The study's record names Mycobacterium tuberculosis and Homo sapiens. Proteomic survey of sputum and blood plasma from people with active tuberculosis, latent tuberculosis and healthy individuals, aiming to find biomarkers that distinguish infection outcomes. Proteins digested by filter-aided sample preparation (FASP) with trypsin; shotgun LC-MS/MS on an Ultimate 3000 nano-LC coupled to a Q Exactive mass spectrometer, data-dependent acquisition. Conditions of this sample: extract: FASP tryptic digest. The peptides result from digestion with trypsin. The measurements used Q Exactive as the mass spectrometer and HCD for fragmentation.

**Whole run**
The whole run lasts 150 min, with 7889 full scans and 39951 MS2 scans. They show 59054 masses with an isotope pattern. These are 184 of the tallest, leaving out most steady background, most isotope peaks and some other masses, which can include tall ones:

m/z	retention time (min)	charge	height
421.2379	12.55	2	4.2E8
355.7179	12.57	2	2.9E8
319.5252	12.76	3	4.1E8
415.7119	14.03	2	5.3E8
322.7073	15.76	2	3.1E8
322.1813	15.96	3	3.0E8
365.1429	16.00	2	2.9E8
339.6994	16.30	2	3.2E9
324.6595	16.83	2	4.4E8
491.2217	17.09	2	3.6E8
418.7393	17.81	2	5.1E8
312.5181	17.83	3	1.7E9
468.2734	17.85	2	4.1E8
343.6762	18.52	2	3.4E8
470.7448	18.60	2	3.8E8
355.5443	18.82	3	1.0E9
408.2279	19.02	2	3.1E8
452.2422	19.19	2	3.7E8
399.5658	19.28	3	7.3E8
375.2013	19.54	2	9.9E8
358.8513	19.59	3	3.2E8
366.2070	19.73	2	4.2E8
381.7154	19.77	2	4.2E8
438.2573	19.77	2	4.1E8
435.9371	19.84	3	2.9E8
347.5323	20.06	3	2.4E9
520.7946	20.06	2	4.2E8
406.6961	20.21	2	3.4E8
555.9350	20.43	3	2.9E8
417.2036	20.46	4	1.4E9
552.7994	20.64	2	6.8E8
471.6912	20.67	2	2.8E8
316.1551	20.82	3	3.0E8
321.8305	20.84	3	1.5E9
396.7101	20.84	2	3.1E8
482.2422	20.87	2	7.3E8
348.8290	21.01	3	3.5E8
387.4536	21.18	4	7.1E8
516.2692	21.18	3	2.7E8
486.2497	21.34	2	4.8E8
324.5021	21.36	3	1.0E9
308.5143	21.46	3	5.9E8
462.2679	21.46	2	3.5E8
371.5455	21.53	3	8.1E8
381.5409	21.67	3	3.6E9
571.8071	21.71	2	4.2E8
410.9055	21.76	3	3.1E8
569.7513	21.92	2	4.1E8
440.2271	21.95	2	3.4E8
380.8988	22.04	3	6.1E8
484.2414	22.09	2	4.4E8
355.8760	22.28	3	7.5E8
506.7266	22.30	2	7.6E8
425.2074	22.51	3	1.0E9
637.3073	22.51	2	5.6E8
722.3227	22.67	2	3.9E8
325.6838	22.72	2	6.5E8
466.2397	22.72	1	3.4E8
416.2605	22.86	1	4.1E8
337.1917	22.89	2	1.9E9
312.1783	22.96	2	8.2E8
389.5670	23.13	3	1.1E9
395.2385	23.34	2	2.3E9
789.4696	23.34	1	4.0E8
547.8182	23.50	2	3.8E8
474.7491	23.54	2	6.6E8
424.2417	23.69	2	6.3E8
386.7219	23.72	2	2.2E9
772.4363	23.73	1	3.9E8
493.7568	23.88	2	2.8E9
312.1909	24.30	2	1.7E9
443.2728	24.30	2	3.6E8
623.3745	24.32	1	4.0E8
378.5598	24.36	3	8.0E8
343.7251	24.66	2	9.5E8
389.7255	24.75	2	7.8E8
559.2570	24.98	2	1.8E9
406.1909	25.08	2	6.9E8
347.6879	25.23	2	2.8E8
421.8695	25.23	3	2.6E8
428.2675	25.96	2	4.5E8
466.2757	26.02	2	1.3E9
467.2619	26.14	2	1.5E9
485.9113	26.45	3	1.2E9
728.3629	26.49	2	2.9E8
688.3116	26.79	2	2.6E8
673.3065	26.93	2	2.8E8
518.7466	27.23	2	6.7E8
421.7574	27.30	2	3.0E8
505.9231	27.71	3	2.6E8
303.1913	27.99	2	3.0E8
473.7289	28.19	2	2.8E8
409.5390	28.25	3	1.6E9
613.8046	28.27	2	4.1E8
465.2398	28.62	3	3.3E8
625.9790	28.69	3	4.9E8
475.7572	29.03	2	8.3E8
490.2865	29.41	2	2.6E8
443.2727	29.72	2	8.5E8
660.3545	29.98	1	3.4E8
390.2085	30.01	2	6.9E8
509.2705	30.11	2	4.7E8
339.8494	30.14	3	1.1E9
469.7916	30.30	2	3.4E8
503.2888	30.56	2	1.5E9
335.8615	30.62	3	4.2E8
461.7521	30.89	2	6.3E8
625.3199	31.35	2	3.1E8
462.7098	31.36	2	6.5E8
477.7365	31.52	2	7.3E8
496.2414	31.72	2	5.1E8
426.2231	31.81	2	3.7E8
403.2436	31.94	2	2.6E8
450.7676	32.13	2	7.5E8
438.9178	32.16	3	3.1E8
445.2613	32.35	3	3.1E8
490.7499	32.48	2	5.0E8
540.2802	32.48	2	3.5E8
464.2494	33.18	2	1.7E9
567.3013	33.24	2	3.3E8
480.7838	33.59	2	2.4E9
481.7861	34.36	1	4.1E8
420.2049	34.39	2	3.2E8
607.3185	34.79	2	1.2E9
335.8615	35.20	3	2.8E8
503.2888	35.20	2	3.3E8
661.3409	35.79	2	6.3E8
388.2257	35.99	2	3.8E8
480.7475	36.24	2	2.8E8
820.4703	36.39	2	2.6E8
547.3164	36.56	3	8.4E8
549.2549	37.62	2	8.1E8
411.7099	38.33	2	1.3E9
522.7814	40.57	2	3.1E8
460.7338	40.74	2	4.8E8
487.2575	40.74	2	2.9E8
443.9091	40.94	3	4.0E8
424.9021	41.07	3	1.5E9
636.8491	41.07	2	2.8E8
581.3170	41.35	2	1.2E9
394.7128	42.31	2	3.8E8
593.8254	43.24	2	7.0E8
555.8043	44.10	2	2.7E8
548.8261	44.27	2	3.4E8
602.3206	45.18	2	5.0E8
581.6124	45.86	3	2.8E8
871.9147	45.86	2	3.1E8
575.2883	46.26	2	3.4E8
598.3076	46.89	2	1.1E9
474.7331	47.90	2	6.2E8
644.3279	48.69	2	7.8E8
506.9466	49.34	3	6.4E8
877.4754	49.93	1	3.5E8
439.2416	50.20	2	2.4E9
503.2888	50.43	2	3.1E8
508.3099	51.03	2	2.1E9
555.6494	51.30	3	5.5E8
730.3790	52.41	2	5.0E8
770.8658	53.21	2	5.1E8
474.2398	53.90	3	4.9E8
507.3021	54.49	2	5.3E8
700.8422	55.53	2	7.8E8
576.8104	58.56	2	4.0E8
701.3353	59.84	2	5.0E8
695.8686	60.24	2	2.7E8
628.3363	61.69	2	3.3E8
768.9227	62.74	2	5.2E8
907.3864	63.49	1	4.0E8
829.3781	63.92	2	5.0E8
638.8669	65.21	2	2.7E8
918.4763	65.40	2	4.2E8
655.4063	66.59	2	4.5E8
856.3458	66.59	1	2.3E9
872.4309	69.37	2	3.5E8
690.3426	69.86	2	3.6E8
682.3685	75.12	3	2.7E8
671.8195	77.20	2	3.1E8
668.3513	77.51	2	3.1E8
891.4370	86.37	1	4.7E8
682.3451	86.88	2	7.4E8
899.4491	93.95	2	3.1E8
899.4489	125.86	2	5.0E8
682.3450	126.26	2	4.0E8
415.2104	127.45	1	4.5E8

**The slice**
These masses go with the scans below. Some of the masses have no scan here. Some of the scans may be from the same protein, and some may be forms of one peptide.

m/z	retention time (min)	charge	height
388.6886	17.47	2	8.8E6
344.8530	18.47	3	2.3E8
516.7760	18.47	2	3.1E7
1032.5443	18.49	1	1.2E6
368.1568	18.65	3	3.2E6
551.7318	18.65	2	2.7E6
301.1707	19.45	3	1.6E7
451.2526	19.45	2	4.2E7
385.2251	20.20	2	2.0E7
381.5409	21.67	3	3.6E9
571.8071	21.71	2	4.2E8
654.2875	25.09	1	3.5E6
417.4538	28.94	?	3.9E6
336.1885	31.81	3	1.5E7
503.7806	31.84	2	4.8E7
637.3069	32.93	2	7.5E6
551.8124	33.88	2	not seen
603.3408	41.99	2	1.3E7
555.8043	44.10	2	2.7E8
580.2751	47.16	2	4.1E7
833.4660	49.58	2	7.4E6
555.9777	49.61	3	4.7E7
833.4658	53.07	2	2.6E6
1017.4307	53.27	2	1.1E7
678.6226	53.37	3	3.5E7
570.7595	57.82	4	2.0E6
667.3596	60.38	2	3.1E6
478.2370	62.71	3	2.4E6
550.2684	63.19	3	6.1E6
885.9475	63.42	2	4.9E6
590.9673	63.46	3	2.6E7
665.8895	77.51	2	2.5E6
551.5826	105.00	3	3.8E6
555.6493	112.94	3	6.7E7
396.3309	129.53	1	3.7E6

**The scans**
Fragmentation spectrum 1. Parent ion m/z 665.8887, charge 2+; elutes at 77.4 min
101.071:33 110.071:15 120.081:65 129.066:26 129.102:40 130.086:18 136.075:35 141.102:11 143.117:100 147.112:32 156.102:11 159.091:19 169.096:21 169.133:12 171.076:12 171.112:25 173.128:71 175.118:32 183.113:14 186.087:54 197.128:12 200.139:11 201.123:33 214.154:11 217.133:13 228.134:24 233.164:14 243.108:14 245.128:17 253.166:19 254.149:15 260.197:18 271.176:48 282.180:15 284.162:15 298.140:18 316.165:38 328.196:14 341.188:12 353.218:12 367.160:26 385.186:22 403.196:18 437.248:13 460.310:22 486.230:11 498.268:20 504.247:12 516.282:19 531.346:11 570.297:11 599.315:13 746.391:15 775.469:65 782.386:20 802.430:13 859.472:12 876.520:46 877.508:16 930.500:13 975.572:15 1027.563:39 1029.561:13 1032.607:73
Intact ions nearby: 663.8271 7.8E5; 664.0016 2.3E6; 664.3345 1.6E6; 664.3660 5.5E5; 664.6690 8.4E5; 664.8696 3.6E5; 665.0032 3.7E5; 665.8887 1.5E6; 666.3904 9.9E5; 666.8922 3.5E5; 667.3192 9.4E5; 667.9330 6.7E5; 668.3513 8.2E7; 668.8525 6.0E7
Assignment: GAGIGVTPFASILK (confident)
Source protein: NADPH oxidase 2 (CYBB, P04839) (or a close relative)
Peak annotations: 1032.607 y10, 775.469 y7, 120.081 imm(F), 186.087 b3, 876.520 y8, 129.102 y1-H2O, 316.165 internal-PFA, 101.071 a2, 147.112 y1, 129.066 b2, 228.134 internal-GIG, 460.310 y4, 516.282 internal-PFASI, 260.197 y2, 130.086 y1-NH3, 403.196 internal-PFAS, 437.248 b6-H2O, 531.346 y5

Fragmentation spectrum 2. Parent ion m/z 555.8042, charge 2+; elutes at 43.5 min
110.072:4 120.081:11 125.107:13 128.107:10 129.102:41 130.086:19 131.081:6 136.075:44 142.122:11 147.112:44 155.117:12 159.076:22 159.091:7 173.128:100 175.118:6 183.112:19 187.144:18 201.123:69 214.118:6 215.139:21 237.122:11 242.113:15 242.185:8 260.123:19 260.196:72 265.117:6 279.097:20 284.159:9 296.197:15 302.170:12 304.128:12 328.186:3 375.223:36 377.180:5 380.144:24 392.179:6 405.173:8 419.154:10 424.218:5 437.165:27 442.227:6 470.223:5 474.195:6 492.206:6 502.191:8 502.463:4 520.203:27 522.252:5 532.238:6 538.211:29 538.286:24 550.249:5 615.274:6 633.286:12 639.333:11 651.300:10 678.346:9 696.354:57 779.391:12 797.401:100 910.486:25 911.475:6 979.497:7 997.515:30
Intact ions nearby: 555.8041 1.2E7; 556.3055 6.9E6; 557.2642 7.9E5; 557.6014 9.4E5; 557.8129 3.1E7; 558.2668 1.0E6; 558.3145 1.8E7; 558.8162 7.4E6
Assignment: LSITGTYDLK (confident)
Source protein: Alpha-1-antitrypsin (SERPINA1, P01009)
Peak annotations: 173.128 a2, 797.401 y7, 260.196 y2, 201.123 b2, 696.354 y6, 136.075 imm(Y), 147.112 y1, 129.102 y1-H2O, 375.223 y3, 997.515 y9, 437.165 internal-GTYD, 910.486 y8, 380.144 internal-TYD, 538.286 y4, 159.076 internal-TG, 215.139 internal-IT, 279.097 internal-YD, 260.123 internal-TGT, 183.112 b2-H2O, 130.086 y1-NH3, 187.144 internal-IT-CO, 296.197 b3-H2O, 242.113 internal-TGT-H2O, 779.391 y7-H2O, 302.170 internal-SIT, 639.333 y5, 237.122 internal-TY-CO, 678.346 y6-H2O, 284.159 internal-SIT-H2O, 242.185 y2-H2O, 131.081 internal-TG-CO, 265.117 internal-TY, 392.179 internal-YDL

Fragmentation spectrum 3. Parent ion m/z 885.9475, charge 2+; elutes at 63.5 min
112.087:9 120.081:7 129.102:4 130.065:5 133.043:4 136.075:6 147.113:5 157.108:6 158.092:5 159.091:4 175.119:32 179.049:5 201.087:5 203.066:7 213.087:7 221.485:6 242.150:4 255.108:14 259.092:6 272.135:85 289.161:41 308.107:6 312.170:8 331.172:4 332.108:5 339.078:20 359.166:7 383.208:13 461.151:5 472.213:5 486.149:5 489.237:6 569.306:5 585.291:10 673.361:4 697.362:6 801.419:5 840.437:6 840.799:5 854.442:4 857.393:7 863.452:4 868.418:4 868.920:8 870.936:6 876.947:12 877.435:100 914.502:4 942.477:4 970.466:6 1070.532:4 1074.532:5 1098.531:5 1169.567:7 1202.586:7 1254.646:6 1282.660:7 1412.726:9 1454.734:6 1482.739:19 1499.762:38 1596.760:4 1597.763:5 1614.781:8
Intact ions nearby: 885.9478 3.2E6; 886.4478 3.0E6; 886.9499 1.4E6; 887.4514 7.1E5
Assignment: RDSPIQC[+57.0215]IQAIAENR (confident)
Source protein: Lactotransferrin (LTF, P02788)
Peak annotations: 877.435 p-NH3^2, 272.135 b2, 289.161 y2, 1499.762 y13, 175.119 y1, 1482.739 b13, 255.108 b2-NH3, 876.947 p-H2O^2, 585.291 b10^2, 112.087 imm(R-NH3), 1412.726 y12, 1614.781 y14, 359.166 b3, 1202.586 y10, 1169.567 b10, 1282.660 b11, 203.066 internal-DS, 857.393 b7, 970.466 b8, 489.237 y4, 697.362 b6, 1454.734 a13, 157.108 y1-H2O, 1074.532 y9, 158.092 y1-NH3, 1098.531 b9, 472.213 y4-NH3, 201.087 internal-AE, 569.306 b5, 801.419 y7, 1597.763 y14-NH3, 133.043 imm(C(cam)), 673.361 y6, 242.150 internal-IQ, 331.172 a3, 1070.532 a9, 914.502 y8, 1596.760 b14, 942.477 a8

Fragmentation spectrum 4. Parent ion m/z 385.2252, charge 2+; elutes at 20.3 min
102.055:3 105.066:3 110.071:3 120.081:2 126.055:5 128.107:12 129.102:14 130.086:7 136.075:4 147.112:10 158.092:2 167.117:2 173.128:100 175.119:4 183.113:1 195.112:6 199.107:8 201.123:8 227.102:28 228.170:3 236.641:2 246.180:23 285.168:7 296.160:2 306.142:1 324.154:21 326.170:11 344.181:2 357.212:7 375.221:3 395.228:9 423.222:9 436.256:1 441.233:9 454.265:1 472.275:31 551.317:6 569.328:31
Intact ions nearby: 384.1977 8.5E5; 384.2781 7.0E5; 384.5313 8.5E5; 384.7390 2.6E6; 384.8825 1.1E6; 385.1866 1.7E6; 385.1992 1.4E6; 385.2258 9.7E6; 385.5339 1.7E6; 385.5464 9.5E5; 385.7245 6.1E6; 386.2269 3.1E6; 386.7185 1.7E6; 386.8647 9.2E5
Assignment: SIPPEVK (confident)
Source protein: Alpha-1-antitrypsin (SERPINA1, P01009) (or a close relative)
Peak annotations: 173.128 a2, 472.275 y4, 569.328 y5, 227.102 internal-PE, 246.180 y2, 324.154 internal-PPE, 129.102 y1-H2O, 326.170 internal-PEV, 147.112 y1, 423.222 internal-PPEV, 395.228 b4, 199.107 internal-PE-CO, 201.123 b2, 285.168 y5^2, 130.086 y1-NH3, 357.212 y3-H2O, 195.112 internal-PP, 551.317 y5-H2O, 102.055 imm(E), 375.221 y3, 228.170 y2-H2O, 167.117 internal-PP-CO, 236.641 y4^2, 183.113 b2-H2O, 306.142 internal-PPE-H2O, 454.265 y4-H2O

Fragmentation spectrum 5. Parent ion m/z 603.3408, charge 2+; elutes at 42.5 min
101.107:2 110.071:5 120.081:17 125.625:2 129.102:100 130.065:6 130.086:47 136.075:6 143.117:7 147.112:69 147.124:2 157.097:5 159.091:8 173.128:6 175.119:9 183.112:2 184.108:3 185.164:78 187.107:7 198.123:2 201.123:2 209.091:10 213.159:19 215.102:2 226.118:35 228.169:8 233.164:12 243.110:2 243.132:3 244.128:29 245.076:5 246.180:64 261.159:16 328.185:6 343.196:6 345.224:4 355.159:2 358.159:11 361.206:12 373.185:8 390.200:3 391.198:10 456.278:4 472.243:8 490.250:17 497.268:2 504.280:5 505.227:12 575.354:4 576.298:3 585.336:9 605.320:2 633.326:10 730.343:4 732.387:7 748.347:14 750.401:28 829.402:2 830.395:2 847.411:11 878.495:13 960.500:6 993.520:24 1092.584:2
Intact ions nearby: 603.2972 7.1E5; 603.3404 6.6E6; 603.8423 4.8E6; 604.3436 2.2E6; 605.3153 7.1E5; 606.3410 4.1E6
Assignment: LVDKFLEDVK (confident)
Source protein: Alpha-1-antitrypsin (SERPINA1, P01009)
Peak annotations: 129.102 y1-H2O, 185.164 a2, 147.112 y1, 246.180 y2, 130.086 y1-NH3, 244.128 internal-DK, 750.401 y6, 993.520 y8, 213.159 b2, 120.081 imm(F), 490.250 y4, 261.159 internal-FL, 878.495 y7, 361.206 y3, 233.164 internal-FL-CO, 505.227 internal-FLED, 358.159 internal-LED, 391.198 internal-DKF, 585.336 b5-H2O, 472.243 y4-H2O, 228.169 y2-H2O, 732.387 y6-H2O, 187.107 internal-VD-CO, 328.185 b3, 960.500 b8, 343.196 y3-H2O, 245.076 internal-ED, 504.280 internal-DKFL, 456.278 b4, 243.132 internal-LE, 390.200 internal-FLE, 497.268 y8^2, 101.107 imm(K), 215.102 internal-VD, 1092.584 y9

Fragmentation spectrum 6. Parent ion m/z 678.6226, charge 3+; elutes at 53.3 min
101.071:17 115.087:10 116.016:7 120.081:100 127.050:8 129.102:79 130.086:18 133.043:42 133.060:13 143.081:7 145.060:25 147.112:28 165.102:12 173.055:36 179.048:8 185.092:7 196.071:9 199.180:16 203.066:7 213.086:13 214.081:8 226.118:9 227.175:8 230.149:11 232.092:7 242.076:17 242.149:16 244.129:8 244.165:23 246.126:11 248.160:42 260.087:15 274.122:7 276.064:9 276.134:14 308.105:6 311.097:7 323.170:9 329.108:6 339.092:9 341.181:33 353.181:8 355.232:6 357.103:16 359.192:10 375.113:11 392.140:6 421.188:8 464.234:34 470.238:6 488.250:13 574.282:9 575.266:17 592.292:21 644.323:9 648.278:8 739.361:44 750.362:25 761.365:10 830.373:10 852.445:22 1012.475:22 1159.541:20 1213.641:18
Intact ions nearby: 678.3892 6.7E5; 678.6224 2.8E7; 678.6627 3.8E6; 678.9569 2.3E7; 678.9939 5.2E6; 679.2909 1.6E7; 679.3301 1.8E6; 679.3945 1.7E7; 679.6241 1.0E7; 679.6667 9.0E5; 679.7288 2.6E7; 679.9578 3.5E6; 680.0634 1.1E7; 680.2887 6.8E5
Assignment: N[+0.9840]GSDC[+57.0215]PDKFC[+57.0215]LFQSETK (confident)
Source protein: Lactotransferrin (LTF, P02788)
Peak annotations: 120.081 imm(F), 129.102 y1-H2O, 739.361 y6, 248.160 y2, 133.043 imm(C(cam)), 173.055 b2, 464.234 y4, 341.181 internal-PDK, 147.112 y1, 750.362 y12^2, 145.060 a2, 1012.475 y8, 852.445 y7, 592.292 y5, 1159.541 y9, 130.086 y1-NH3, 101.071 imm(Q), 575.266 y5-NH3, 242.076 b3-H2O, 357.103 b4-H2O, 260.087 b3, 276.134 internal-FQ, 488.250 internal-PDKF, 213.086 internal-PD, 375.113 b4, 230.149 y2-H2O, 246.126 internal-C[+57.0215]L-CO, 359.192 y3-H2O, 830.373 y13^2, 761.365 internal-PDKFC[+57.0215]L, 644.323 y10^2, 574.282 y5-H2O, 276.064 internal-DC[+57.0215], 648.278 internal-PDKFC[+57.0215], 421.188 internal-FC[+57.0215]L, 244.129 internal-DK, 203.066 internal-SD, 185.092 internal-PD-CO, 232.092 a3, 274.122 internal-C[+57.0215]L, 308.105 internal-FC[+57.0215]

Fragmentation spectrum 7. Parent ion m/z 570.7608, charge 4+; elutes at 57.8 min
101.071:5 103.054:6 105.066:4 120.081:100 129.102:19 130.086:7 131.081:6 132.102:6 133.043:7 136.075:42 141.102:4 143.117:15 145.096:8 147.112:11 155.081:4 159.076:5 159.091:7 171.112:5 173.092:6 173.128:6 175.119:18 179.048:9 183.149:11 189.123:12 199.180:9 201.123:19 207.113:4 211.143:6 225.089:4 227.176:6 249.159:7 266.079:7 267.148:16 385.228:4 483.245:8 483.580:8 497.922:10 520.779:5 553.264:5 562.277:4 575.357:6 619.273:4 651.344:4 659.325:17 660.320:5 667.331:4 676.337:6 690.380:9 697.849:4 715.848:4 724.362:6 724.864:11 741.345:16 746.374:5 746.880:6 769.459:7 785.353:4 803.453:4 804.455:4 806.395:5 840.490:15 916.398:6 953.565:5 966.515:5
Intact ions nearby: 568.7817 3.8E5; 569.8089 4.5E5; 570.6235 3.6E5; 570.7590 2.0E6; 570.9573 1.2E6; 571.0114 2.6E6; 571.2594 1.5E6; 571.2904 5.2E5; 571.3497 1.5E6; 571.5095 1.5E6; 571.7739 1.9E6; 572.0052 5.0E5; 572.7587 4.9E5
Assignment: FFSASC[+57.0215]VPGADKGQFPNLC[+57.0215]R plus a sodium ion in place of a proton (+21.982 Da), site not determined (tentative)
Source protein: Lactotransferrin (LTF, P02788), if the peptide is right
Peak annotations: 120.081 imm(F), 175.119 y1, 659.325 y5, 267.148 a2, 741.345 y13^2, 133.043 imm(C(cam)), 101.071 imm(Q), 806.395 y6, 562.277 y4

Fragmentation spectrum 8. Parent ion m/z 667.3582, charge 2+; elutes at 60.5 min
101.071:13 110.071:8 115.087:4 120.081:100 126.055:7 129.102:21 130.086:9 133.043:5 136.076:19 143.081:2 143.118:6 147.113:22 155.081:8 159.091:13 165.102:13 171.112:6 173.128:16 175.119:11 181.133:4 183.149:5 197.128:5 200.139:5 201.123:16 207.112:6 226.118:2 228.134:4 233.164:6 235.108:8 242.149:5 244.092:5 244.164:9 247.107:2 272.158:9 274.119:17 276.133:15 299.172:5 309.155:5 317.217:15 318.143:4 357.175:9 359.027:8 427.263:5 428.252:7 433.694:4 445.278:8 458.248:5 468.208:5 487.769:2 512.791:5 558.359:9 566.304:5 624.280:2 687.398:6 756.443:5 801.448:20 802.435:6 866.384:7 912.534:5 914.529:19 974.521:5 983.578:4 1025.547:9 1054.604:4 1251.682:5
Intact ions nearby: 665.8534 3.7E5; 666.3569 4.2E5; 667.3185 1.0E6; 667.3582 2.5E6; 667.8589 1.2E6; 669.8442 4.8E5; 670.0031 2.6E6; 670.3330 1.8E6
Assignment: GSFQLNELQGLK (confident)
Source protein: Lactotransferrin (LTF, P02788)
Peak annotations: 120.081 imm(F), 147.113 y1, 129.102 y1-H2O, 801.448 y7, 914.529 y8, 274.119 b3-H2O, 317.217 y3, 276.133 internal-FQ, 101.071 imm(Q), 130.086 y1-NH3, 357.175 internal-LNE, 1025.547 y9-NH3, 558.359 y5, 445.278 y4, 235.108 internal-SF, 428.252 y4-NH3, 207.112 internal-SF-CO, 171.112 internal-GL, 687.398 y6, 143.118 internal-GL-CO, 299.172 internal-LQG, 200.139 internal-LN-CO, 512.791 y9-H2O^2, 242.149 internal-QL, 244.092 internal-NE, 427.263 y4-H2O, 228.134 internal-LN

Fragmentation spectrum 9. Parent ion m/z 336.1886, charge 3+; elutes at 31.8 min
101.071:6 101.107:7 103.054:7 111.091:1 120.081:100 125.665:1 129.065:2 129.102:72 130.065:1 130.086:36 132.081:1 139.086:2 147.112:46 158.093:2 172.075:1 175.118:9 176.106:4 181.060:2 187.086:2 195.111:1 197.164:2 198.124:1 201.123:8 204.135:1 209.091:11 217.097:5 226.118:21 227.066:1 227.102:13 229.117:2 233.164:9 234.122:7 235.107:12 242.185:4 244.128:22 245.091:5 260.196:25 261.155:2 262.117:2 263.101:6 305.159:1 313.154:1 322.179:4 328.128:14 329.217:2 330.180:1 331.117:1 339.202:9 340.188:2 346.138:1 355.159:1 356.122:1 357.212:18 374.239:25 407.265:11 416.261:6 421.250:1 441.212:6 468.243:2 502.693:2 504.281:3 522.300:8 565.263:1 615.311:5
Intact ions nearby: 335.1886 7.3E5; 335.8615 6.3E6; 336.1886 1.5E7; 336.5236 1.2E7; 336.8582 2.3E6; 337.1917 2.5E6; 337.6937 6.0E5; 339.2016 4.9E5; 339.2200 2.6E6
Assignment: DKIQDFLK (confident)
Source protein: DNA primase large subunit (PRIM2, P49643)
Peak annotations: 120.081 imm(F), 129.102 y1-H2O, 147.112 y1, 130.086 y1-NH3, 260.196 y2, 244.128 b2, 226.118 b2-H2O, 357.212 b3, 227.102 b2-NH3, 235.107 internal-DF-CO, 407.265 y3, 339.202 b3-H2O, 101.107 imm(K), 101.071 imm(Q), 263.101 internal-DF, 242.185 y2-H2O, 504.281 y4-H2O, 329.217 a3, 468.243 b4-NH3, 340.188 b3-NH3, 204.135 y3^2

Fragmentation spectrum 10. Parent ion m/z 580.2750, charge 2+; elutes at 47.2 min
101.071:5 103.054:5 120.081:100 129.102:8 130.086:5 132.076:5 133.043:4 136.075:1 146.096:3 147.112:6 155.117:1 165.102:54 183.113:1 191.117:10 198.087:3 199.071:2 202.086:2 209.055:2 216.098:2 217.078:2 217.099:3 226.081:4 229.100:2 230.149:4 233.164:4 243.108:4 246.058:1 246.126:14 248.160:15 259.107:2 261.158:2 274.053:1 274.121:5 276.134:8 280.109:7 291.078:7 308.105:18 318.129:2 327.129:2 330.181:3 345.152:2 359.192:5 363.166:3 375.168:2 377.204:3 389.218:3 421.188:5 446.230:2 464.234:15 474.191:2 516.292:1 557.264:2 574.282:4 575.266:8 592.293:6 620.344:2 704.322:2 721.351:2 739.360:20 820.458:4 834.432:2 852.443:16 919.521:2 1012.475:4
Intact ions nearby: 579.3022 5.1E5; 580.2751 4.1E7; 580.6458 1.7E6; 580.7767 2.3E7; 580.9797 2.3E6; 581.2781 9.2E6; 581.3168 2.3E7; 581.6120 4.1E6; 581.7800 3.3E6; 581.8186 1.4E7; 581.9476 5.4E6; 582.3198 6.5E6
Against scan 6, the neutral mass is about 874.31 Da lighter. Recurring here: scan 6's y1, y2, y4, y5, y6, y7 and y8.
Assignment: FC[+57.0215]LFQSETK (confident)
Source protein: Lactotransferrin (LTF, P02788)
Peak annotations: 120.081 imm(F), 739.360 y6, 308.105 b2, 852.443 y7, 464.234 y4, 248.160 y2, 246.126 internal-C[+57.0215]L-CO, 575.266 y5-NH3, 276.134 internal-FQ, 129.102 y1-H2O, 280.109 a2, 147.112 y1, 592.293 y5, 274.121 internal-C[+57.0215]L, 359.192 y3-H2O, 101.071 imm(Q), 130.086 y1-NH3, 421.188 b3, 133.043 imm(C(cam)), 1012.475 y8, 574.282 y5-H2O, 233.164 internal-LF-CO, 230.149 y2-H2O, 389.218 internal-LFQ, 363.166 internal-FQS, 377.204 y3, 198.087 internal-QS-H2O, 261.158 internal-LF, 345.152 internal-FQS-H2O, 318.129 internal-SET, 216.098 internal-QS, 721.351 y6-H2O, 834.432 y7-H2O

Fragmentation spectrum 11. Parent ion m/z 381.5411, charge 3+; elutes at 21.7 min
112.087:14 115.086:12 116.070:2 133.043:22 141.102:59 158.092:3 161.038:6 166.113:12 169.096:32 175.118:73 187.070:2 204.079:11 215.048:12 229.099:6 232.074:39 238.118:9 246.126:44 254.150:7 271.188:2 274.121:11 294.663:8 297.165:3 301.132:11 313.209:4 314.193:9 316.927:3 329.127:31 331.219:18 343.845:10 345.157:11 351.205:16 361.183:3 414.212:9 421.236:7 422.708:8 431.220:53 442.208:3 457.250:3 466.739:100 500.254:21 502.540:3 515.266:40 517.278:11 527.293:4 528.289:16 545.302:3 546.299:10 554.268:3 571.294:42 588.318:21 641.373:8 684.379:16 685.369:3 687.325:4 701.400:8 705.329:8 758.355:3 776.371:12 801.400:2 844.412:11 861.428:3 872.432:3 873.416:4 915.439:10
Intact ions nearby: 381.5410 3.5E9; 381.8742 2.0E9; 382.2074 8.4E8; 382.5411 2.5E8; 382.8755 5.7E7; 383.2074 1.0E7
Assignment: IPAC[+57.0215]IAGERR (confident)
Source protein: Neutrophil defensin 1 (DEFA1, P59665) (or a close relative)
Peak annotations: 466.739 y8^2, 175.118 y1, 141.102 internal-PA-CO, 431.220 y7^2, 246.126 internal-C[+57.0215]I-CO, 571.294 y5-NH3, 515.266 y9^2, 232.074 internal-AC[+57.0215], 169.096 internal-PA, 329.127 internal-PAC[+57.0215], 133.043 imm(C(cam)), 500.254 y4-NH3, 588.318 y5, 331.219 y2, 684.379 y6-NH3, 351.205 y6^2, 112.087 imm(R-NH3), 166.113 y2^2, 517.278 y4, 204.079 internal-AC[+57.0215]-CO, 844.412 y7-NH3, 345.157 internal-AC[+57.0215]I, 274.121 internal-C[+57.0215]I, 343.845 y9^3, 915.439 y8-NH3, 314.193 y2-NH3, 414.212 a4, 294.663 y5^2, 422.708 y7-NH3^2, 701.400 y6, 313.209 y2-H2O, 861.428 y7, 158.092 y1-NH3, 442.208 b4, 187.070 internal-GE

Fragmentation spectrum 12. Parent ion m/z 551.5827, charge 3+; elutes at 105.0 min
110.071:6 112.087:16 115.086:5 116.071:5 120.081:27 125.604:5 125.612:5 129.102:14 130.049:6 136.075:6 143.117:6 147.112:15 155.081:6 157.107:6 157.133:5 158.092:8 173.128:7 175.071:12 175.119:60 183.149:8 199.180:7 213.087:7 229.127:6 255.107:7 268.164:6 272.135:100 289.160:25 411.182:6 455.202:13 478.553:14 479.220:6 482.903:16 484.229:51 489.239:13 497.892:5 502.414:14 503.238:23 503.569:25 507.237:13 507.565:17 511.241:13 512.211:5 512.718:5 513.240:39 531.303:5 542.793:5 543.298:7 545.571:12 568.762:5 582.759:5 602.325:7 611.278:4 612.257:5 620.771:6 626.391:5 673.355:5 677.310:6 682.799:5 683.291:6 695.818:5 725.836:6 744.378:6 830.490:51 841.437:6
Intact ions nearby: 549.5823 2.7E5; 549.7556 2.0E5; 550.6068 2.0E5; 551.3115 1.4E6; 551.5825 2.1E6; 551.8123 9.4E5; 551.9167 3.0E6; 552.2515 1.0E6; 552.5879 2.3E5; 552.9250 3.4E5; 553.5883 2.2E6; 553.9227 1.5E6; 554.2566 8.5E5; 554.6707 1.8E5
Assignment: not identified

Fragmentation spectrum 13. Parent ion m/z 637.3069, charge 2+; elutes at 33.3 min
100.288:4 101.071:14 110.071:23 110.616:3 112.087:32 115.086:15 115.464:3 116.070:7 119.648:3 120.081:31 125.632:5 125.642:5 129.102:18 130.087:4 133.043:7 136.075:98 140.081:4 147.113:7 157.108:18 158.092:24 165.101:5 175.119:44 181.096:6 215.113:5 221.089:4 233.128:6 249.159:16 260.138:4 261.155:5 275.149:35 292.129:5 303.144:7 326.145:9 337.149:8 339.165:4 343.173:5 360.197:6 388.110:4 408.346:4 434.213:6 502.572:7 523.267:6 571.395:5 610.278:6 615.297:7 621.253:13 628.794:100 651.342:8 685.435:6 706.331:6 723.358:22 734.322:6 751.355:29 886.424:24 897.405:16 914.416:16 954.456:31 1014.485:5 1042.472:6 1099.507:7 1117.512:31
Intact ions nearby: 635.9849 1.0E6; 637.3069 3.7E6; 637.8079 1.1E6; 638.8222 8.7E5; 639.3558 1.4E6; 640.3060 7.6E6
Assignment: RYGTC[+57.0215]IYQGR (confident)
Source protein: Neutrophil defensin 1 (DEFA1, P59665) (or a close relative)
Peak annotations: 628.794 p-NH3^2, 136.075 imm(Y), 175.119 y1, 112.087 imm(R-NH3), 954.456 y8, 1117.512 y9, 751.355 b6, 158.092 y1-NH3, 886.424 a7, 723.358 a6, 157.108 y1-H2O, 897.405 b7-NH3, 914.416 b7, 101.071 imm(Q), 621.253 b5-NH3, 303.144 b2-NH3, 1099.507 b9, 133.043 imm(C(cam)), 1042.472 b8, 360.197 y3, 523.267 y4, 734.322 b6-NH3, 343.173 y3-NH3, 1014.485 a8, 215.113 y2-NH3, 292.129 internal-YQ

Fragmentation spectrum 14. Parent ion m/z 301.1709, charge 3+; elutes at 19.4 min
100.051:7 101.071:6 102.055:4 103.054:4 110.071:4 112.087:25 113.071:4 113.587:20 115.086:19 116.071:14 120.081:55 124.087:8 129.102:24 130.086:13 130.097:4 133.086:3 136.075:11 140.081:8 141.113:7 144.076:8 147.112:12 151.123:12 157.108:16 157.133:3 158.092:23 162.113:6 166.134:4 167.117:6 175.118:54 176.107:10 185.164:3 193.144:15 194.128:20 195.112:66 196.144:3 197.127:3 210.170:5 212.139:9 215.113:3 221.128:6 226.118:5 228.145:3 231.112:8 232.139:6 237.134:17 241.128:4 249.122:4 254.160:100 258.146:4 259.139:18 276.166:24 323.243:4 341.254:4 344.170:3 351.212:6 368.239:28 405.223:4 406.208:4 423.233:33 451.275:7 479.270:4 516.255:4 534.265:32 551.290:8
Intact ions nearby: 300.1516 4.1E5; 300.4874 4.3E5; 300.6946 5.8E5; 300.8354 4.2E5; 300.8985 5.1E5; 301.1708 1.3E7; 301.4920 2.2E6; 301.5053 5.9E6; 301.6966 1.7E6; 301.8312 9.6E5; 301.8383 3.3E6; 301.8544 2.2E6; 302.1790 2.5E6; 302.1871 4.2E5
Assignment: RPPQFTR (confident)
Source protein: Eosinophil cationic protein (RNASE3, P12724)
Peak annotations: 254.160 b2, 195.112 internal-PP, 120.081 imm(F), 175.118 y1, 423.233 y3, 534.265 y4-NH3, 112.087 imm(R-NH3), 276.166 y2, 158.092 y1-NH3, 259.139 y2-NH3, 237.134 b2-NH3, 157.108 y1-H2O, 551.290 y4, 231.112 internal-FT-H2O, 451.275 a4, 101.071 imm(Q), 221.128 internal-FT-CO, 167.117 internal-PP-CO, 351.212 b3, 226.118 internal-PQ, 249.122 internal-FT, 479.270 b4, 406.208 y3-NH3, 405.223 y3-H2O

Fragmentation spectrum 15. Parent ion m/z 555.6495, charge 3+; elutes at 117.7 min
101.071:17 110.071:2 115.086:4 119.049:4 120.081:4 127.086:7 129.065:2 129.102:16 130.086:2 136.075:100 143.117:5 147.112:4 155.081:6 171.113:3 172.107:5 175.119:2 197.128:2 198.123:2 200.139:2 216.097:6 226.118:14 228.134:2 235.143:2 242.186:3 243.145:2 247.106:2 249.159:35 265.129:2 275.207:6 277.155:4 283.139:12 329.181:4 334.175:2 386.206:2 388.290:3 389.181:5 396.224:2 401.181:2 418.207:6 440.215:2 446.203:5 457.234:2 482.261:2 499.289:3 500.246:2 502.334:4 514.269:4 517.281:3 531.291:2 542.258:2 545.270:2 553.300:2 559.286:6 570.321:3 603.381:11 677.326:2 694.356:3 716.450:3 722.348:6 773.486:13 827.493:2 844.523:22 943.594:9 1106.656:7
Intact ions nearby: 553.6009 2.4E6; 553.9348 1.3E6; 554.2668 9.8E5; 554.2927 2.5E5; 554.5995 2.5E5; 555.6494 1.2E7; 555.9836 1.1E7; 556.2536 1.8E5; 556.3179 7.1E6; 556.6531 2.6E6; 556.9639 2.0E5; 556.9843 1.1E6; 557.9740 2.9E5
Assignment: YLGPQYVAGITNLKK (confident)
Source protein: Lactotransferrin (LTF, P02788)
Peak annotations: 136.075 imm(Y), 249.159 a2, 844.523 y8, 101.071 imm(Q), 129.102 y1-H2O, 226.118 internal-PQ, 773.486 y7, 283.139 internal-GPQ, 603.381 y5, 943.594 y9, 1106.656 y10, 127.086 internal-GP-CO, 559.286 b5, 275.207 y2, 216.097 internal-TN, 722.348 b6, 155.081 internal-GP, 446.203 internal-GPQY, 389.181 internal-PQY, 143.117 internal-LG-CO, 277.155 b2, 147.112 y1, 329.181 internal-ITN, 502.334 y4, 242.186 internal-LK, 388.290 y3, 171.113 internal-LG, 694.356 a6, 531.291 a5, 130.086 y1-NH3, 542.258 b5-NH3, 334.175 b3, 396.224 internal-LGPQ, 200.139 internal-NL-CO, 129.065 internal-AG, 198.123 internal-PQ-CO, 228.134 internal-NL, 827.493 y8-NH3

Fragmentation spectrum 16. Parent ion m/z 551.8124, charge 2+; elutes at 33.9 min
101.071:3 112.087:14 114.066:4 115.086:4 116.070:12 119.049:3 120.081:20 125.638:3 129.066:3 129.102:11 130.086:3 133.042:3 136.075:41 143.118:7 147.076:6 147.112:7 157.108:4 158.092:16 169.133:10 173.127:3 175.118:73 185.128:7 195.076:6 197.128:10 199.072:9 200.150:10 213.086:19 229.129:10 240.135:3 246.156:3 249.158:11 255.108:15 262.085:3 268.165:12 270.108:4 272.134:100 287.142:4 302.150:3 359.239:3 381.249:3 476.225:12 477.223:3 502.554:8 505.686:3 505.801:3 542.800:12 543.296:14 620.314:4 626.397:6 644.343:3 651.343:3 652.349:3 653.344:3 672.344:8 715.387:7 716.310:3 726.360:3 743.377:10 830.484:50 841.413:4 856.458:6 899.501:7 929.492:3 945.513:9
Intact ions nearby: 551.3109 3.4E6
Assignment: unassigned

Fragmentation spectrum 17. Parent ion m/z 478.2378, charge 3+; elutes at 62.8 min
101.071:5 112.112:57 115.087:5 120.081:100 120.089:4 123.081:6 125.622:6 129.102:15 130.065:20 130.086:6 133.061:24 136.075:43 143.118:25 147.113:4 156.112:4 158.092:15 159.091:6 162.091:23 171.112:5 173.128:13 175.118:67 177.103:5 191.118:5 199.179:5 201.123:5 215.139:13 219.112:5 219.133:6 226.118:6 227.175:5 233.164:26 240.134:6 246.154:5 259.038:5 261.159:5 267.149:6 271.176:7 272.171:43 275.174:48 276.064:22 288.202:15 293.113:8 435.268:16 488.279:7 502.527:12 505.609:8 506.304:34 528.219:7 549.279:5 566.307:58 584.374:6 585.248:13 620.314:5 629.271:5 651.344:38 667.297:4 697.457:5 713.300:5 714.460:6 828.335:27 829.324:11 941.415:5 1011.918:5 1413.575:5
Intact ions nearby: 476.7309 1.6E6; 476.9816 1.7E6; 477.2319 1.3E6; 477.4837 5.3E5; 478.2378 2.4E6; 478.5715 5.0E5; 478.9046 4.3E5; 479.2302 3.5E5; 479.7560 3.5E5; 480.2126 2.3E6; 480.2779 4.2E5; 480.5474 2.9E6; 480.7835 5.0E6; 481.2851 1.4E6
Assignment: C[+39.9949]LRDGAGDVAFIR (leaning)
Source protein: Lactotransferrin (LTF, P02788), if the peptide is right
Peak annotations: 120.081 imm(F), 175.118 y1, 506.304 y4, 828.335 b8, 435.268 y3, 288.202 y2, 158.092 y1-NH3, 585.248 b5, 528.219 b4, 271.176 y2-NH3, 713.300 b7

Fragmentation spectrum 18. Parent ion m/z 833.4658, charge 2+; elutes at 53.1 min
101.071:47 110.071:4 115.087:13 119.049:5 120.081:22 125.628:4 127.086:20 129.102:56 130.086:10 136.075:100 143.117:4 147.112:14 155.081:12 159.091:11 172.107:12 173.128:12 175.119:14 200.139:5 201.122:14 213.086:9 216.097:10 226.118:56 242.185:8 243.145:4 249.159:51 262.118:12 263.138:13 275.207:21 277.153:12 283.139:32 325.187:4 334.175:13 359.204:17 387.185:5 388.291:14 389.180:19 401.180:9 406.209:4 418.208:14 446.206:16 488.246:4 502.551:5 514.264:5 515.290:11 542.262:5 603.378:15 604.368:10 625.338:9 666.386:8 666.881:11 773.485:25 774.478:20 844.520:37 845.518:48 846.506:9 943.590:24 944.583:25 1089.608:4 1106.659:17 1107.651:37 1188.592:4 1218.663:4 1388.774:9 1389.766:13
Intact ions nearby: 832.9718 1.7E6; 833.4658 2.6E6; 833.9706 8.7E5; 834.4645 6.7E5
Compared with scan 15, this peptide measures about 0.99 Da heavier. Recurring here: scan 15's y1, y2, y3, y5, y7, y8, y9 and y10.
Assignment: YLGPQ[+0.9840]YVAGITNLKK (tentative) or YLGPQYVAGITNLKK isolated at M+1 (doubtful) or YLGPQYVAGITN[+0.9840]LKK (doubtful)
Source protein: Lactotransferrin (LTF, P02788)
Peak annotations, taking the likeliest candidate: 136.075 imm(Y), 129.102 y1-H2O, 249.159 a2, 844.520 y8, 773.485 y7, 943.590 y9, 275.207 y2, 1106.659 y10, 603.378 y5, 147.112 y1, 388.291 y3, 334.175 b3, 1389.766 y13, 277.153 b2, 666.881 y12^2, 130.086 y1-NH3, 542.262 b5-H2O, 1218.663 y11-NH3

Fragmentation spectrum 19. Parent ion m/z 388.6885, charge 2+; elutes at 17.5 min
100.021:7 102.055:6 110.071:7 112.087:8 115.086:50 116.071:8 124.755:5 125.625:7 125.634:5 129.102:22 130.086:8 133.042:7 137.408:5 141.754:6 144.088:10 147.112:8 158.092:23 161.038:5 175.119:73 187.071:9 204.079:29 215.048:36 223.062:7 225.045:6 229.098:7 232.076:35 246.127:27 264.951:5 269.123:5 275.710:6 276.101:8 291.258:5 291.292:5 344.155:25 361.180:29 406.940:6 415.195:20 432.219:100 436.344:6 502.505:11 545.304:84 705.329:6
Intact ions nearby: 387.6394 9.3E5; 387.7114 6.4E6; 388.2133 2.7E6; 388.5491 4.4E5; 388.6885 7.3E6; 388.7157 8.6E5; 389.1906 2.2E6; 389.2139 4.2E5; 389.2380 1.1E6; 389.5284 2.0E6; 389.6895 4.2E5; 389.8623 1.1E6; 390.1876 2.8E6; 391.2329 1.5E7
Assignment: AC[+57.0215]IAGER (confident)
Source protein: Neutrophil defensin 1 (DEFA1, P59665) (or a close relative)
Peak annotations: 432.219 y4, 545.304 y5, 175.119 y1, 232.076 b2, 361.180 y3, 204.079 a2, 344.155 y3-NH3, 158.092 y1-NH3, 415.195 y4-NH3, 187.071 internal-GE, 112.087 imm(R-NH3), 133.042 imm(C(cam)), 102.055 imm(E), 705.329 y6

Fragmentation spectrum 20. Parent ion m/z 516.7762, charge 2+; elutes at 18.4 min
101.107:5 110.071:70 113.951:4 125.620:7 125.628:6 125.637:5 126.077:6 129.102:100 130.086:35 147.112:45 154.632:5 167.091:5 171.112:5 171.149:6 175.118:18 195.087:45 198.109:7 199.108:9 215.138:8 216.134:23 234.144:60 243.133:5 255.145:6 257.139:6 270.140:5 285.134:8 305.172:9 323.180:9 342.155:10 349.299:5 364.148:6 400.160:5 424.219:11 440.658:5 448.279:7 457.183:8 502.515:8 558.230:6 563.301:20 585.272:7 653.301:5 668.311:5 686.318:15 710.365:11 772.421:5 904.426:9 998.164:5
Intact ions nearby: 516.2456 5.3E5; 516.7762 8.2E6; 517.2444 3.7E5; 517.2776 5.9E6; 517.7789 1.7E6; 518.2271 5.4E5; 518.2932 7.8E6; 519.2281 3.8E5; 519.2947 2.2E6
Assignment: KGHFDTLSK (confident)
Source protein: Protein S100-A12 (S100A12, P80511)
Peak annotations: 129.102 y1-H2O, 110.071 imm(H), 234.144 y2, 147.112 y1, 195.087 internal-GH, 130.086 y1-NH3, 216.134 y2-H2O, 563.301 y5, 686.318 b6, 424.219 y7^2, 710.365 y6, 342.155 internal-GHF, 323.180 b3, 305.172 b3-H2O, 285.134 internal-HF, 215.138 internal-TL, 457.183 internal-GHFD, 448.279 y4, 585.272 b5, 364.148 internal-FDT, 257.139 internal-HF-CO, 668.311 b6-H2O, 101.107 a1, 400.160 internal-HFD, 167.091 internal-GH-CO

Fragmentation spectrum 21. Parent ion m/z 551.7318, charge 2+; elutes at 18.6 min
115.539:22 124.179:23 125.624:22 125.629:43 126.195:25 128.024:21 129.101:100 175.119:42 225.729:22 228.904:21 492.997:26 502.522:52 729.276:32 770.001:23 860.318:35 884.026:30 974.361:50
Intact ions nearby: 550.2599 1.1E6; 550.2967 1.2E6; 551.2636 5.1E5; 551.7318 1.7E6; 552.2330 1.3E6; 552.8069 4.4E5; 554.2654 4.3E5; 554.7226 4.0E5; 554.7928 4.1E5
Assignment: KNMAC[+57.0215]YC[+57.0215]R (confident)
Source protein: Neutrophil defensin 1 (DEFA1, P59665)
Peak annotations: 974.361 y7, 175.119 y1, 860.318 y6, 729.276 y5

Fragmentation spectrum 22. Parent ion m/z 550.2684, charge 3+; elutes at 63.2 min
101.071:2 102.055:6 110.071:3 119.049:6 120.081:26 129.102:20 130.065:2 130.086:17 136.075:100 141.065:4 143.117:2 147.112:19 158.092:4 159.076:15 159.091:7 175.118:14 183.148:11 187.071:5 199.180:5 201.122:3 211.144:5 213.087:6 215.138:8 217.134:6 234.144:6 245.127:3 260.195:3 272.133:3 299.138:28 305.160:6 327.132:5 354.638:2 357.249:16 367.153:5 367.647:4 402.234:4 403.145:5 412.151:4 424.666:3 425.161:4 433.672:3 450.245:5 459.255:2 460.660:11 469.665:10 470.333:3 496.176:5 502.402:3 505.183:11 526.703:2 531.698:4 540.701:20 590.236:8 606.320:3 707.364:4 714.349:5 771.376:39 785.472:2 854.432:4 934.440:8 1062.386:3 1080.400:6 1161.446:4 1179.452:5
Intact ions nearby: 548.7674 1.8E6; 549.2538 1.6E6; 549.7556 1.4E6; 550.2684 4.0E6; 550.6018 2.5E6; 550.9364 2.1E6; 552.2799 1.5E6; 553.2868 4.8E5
Assignment: ELGIC[+57.0215]PDDAAVIPIK with a calcium ion in place of two protons (+37.947 Da) (unlocalised) (tentative)
Source protein: Prolactin-inducible protein (PIP, P12273), if the peptide is right
Peak annotations: 129.102 y1-H2O, 147.112 y1, 130.086 y1-NH3, 357.249 y3, 1080.400 b10, 1179.452 b11, 1161.446 b11-H2O, 260.195 y2, 1062.386 b10-H2O, 470.333 y4

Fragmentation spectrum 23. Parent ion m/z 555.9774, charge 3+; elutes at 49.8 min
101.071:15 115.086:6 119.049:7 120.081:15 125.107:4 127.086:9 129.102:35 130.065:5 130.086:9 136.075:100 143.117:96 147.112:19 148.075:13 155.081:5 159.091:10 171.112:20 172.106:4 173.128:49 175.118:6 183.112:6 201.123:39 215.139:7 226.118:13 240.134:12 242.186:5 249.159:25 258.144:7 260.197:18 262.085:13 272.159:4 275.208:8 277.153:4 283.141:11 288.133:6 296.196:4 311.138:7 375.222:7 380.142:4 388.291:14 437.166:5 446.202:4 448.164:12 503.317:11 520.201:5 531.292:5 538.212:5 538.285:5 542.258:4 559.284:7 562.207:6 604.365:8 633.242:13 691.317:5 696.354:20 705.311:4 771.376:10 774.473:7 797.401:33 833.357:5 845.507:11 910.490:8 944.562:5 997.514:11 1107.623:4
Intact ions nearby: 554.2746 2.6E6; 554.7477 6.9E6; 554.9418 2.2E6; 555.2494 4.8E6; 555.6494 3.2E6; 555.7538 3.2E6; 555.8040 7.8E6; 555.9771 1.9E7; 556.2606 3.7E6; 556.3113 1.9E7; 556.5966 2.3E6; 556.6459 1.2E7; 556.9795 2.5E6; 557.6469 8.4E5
Compared with scan 15, the neutral mass is about 0.98 Da heavier. Shared peaks include scan 15's b2, b5, y1, y2 and y3. Shifted by that mass: scan 15's y4 to 503.317, y5 to 604.365, y7 to 774.473, y8 to 845.507.
Assignment: YLGPQYVAGITN[+0.9840]LKK (confident)
Source protein: Lactotransferrin (LTF, P02788)
Peak annotations: 136.075 imm(Y), 129.102 y1-H2O, 249.159 a2, 147.112 y1, 101.071 imm(Q), 388.291 y3, 845.507 y8, 283.141 internal-GPQ, 503.317 y4, 130.086 y1-NH3, 275.208 y2, 604.365 y5, 774.473 y7, 559.284 b5, 531.292 a5, 542.258 b5-NH3, 272.159 internal-GIT, 277.153 b2, 446.202 internal-GPQY

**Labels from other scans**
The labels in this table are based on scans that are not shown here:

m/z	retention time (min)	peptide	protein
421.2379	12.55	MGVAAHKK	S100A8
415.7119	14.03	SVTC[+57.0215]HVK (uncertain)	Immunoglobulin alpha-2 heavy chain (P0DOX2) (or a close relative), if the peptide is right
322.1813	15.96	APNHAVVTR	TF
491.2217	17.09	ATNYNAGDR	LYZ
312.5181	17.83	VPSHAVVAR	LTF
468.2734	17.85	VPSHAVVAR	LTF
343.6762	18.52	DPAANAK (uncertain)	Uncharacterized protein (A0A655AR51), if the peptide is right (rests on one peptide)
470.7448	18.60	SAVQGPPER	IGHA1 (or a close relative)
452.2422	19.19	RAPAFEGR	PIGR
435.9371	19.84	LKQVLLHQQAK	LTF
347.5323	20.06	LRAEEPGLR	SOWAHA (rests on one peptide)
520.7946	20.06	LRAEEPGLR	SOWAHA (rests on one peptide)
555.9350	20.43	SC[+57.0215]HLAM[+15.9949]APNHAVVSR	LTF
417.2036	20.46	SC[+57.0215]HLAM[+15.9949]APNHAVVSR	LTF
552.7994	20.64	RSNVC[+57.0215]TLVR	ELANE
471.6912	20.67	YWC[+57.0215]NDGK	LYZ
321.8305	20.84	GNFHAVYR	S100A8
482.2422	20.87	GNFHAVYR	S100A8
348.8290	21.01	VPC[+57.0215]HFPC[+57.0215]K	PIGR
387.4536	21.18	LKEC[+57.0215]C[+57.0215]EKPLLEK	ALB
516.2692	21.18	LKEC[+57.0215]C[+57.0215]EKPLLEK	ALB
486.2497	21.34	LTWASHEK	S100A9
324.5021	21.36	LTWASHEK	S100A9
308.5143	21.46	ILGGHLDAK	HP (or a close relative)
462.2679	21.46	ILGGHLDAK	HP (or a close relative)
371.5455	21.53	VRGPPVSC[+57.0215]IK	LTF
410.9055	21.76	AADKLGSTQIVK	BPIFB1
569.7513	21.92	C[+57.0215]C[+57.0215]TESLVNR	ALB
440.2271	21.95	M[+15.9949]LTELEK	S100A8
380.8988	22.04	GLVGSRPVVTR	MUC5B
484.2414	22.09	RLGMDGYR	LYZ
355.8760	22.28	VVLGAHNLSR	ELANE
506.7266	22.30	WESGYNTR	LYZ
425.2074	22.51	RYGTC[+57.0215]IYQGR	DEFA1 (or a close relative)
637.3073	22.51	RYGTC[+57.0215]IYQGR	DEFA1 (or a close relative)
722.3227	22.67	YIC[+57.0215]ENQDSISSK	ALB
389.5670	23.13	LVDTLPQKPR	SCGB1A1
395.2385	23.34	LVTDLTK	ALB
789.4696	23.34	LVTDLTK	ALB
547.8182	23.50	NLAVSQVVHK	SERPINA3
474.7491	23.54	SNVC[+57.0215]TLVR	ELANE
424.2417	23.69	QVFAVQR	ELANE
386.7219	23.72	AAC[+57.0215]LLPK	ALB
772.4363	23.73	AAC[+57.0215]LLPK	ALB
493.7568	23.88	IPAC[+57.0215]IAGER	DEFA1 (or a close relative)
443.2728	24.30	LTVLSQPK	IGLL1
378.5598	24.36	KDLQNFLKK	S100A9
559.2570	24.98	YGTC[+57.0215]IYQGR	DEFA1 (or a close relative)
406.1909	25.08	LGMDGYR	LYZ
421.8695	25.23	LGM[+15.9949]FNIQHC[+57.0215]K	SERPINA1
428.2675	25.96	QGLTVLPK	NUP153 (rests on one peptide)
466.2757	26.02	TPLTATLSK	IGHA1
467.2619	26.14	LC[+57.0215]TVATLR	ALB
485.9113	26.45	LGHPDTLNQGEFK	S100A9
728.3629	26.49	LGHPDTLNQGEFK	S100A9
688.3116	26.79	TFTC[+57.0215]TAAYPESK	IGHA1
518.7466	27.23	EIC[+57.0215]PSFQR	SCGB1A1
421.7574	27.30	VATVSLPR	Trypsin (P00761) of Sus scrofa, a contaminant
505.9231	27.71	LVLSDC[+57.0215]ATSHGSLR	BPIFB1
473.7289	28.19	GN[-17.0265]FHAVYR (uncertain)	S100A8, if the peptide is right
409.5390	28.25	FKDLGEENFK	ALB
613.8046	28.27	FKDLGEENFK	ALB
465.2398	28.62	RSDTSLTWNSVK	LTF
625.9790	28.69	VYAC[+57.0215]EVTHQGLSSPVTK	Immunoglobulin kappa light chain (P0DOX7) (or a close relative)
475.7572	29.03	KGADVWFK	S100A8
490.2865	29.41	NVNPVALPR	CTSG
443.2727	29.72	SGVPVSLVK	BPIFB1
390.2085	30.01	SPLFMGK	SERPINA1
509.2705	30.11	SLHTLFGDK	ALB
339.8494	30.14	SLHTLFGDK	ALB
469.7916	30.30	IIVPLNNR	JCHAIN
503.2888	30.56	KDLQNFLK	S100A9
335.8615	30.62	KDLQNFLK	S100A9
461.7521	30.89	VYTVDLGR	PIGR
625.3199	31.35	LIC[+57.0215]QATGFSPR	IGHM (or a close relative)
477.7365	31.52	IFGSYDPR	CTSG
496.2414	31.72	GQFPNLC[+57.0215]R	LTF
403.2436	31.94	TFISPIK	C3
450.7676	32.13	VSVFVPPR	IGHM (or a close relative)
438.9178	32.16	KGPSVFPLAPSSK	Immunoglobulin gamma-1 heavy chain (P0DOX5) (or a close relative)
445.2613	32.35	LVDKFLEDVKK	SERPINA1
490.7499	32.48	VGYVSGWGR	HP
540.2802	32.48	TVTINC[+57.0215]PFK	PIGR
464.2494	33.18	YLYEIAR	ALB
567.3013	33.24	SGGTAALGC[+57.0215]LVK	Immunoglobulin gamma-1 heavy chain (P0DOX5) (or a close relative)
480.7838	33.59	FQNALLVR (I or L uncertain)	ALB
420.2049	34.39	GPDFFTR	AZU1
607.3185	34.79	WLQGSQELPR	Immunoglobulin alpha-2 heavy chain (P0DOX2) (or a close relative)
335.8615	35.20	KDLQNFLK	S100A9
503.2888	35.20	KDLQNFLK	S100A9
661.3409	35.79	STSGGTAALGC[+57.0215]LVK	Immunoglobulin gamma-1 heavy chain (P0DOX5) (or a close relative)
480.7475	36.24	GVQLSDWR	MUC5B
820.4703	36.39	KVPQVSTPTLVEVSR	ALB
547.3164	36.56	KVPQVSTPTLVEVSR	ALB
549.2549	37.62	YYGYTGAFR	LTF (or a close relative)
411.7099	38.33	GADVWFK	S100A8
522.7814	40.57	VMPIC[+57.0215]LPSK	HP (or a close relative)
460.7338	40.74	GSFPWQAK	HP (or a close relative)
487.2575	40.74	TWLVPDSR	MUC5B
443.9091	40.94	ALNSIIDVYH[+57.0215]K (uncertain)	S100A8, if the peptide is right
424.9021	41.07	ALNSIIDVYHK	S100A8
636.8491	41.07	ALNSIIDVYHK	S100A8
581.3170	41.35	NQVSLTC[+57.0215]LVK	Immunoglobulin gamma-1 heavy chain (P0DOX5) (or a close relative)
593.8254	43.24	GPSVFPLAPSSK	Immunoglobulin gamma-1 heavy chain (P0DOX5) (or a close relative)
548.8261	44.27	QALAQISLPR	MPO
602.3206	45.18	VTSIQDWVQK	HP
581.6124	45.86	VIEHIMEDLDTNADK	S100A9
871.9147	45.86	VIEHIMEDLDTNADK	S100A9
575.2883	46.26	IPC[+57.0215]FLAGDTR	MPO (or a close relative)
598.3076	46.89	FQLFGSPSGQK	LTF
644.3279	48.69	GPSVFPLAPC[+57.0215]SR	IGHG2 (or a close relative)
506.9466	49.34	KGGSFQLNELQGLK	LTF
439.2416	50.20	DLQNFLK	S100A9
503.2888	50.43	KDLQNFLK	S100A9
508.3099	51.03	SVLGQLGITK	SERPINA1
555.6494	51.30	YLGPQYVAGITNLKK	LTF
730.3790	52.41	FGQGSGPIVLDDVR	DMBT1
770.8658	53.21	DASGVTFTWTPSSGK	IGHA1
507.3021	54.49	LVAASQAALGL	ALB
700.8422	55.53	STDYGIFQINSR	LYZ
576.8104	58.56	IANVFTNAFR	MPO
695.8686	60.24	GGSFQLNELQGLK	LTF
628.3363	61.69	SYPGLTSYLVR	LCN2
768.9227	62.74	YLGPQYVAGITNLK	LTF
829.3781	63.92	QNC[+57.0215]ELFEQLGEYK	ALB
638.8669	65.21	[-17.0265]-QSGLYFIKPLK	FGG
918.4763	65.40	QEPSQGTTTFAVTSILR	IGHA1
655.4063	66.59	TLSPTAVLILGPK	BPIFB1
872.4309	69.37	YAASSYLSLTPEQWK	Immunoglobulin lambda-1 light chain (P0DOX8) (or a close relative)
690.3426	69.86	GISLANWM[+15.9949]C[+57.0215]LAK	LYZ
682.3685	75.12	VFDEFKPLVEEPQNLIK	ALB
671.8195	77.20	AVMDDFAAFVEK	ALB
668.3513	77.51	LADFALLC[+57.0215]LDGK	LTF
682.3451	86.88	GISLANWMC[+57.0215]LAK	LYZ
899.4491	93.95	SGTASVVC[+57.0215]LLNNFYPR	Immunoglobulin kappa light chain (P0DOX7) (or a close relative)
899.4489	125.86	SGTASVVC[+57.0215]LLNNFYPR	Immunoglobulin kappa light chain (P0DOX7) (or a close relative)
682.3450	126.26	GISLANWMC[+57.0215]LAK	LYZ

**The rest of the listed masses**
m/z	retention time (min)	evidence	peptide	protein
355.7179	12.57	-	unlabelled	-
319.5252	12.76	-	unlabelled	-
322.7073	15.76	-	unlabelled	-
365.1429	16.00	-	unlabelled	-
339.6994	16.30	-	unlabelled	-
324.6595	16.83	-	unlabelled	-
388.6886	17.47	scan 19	AC[+57.0215]IAGER	DEFA1 (or a close relative)
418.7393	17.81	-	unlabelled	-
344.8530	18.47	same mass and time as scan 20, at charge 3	KGHFDTLSK	S100A12
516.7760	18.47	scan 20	KGHFDTLSK	S100A12
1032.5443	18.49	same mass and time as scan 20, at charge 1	KGHFDTLSK	S100A12
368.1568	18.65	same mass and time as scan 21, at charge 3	KNMAC[+57.0215]YC[+57.0215]R	DEFA1
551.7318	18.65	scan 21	KNMAC[+57.0215]YC[+57.0215]R	DEFA1
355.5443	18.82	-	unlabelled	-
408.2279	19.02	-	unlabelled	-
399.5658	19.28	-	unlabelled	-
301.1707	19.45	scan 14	RPPQFTR	RNASE3
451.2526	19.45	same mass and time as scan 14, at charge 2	RPPQFTR	RNASE3
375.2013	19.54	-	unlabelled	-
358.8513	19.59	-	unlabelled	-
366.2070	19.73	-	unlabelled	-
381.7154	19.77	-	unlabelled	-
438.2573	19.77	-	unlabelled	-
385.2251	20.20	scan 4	SIPPEVK	SERPINA1 (or a close relative)
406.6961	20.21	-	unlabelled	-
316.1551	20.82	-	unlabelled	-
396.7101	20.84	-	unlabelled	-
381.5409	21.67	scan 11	IPAC[+57.0215]IAGERR	DEFA1 (or a close relative)
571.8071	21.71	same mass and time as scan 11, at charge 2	IPAC[+57.0215]IAGERR	DEFA1 (or a close relative)
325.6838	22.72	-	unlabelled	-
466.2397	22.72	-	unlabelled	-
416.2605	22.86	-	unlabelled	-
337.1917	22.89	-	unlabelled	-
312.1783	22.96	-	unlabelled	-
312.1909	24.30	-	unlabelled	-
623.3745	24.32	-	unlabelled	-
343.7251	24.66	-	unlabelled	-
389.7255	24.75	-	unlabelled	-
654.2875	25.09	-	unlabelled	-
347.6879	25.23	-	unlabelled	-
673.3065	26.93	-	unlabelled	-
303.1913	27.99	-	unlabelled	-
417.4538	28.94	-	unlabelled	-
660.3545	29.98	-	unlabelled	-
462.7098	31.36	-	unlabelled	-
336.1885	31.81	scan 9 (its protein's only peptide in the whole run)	DKIQDFLK	PRIM2 (rests on one peptide)
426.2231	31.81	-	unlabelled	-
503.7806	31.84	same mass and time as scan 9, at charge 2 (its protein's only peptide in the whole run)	DKIQDFLK	PRIM2 (rests on one peptide)
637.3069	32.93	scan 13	RYGTC[+57.0215]IYQGR	DEFA1 (or a close relative)
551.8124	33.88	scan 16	unlabelled	-
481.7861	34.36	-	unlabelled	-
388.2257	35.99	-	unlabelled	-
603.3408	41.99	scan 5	LVDKFLEDVK	SERPINA1
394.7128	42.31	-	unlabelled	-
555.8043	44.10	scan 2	LSITGTYDLK	SERPINA1
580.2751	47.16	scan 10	FC[+57.0215]LFQSETK	LTF
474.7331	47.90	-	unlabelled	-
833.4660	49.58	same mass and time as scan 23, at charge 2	YLGPQYVAGITN[+0.9840]LKK	LTF
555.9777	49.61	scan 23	YLGPQYVAGITN[+0.9840]LKK	LTF
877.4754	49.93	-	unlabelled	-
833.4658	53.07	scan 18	YLGPQ[+0.9840]YVAGITNLKK (modification uncertain)	LTF
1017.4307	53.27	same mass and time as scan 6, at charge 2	N[+0.9840]GSDC[+57.0215]PDKFC[+57.0215]LFQSETK	LTF
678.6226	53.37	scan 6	N[+0.9840]GSDC[+57.0215]PDKFC[+57.0215]LFQSETK	LTF
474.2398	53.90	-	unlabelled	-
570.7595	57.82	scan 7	FFSASC[+57.0215]VPGADKGQFPNLC[+57.0215]R with a sodium ion in place of a proton (+21.982 Da) (unlocalised) (only a guess)	LTF, if the peptide is right
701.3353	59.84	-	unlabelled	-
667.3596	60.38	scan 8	GSFQLNELQGLK	LTF
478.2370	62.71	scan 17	C[+39.9949]LRDGAGDVAFIR (uncertain)	LTF, if the peptide is right
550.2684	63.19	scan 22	ELGIC[+57.0215]PDDAAVIPIK with a calcium ion in place of two protons (+37.947 Da) (unlocalised) (only a guess)	PIP, if the peptide is right
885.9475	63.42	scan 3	RDSPIQC[+57.0215]IQAIAENR	LTF
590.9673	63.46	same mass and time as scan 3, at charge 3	RDSPIQC[+57.0215]IQAIAENR	LTF
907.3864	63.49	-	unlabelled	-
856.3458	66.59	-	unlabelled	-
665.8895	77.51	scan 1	GAGIGVTPFASILK	CYBB (or a close relative)
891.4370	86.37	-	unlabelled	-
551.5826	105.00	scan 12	unlabelled	-
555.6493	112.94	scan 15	YLGPQYVAGITNLKK	LTF
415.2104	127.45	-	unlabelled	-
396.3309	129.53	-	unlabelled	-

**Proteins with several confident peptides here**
- Scans 2, 4 and 5: 3 peptides of Alpha-1-antitrypsin (SERPINA1, P01009). These scans cover residues 150-159, 315-324 and 383-389 of its 418 residues. 1 of the peptides could also come from a close relative.
- Scans 3, 6, 8, 10, 15, 18 and 23: 5 peptides of Lactotransferrin (LTF, P02788). These scans cover residues 58-72, 121-132, 642-658 and 681-695 of its 710 residues. Scans 7 and 17 may belong here too.
- Scans 11, 13, 19 and 21: 4 peptides of Neutrophil defensin 1 (DEFA1, P59665). These scans cover residues 62-88 of its 94 residues. 3 of the peptides could also come from a close relative.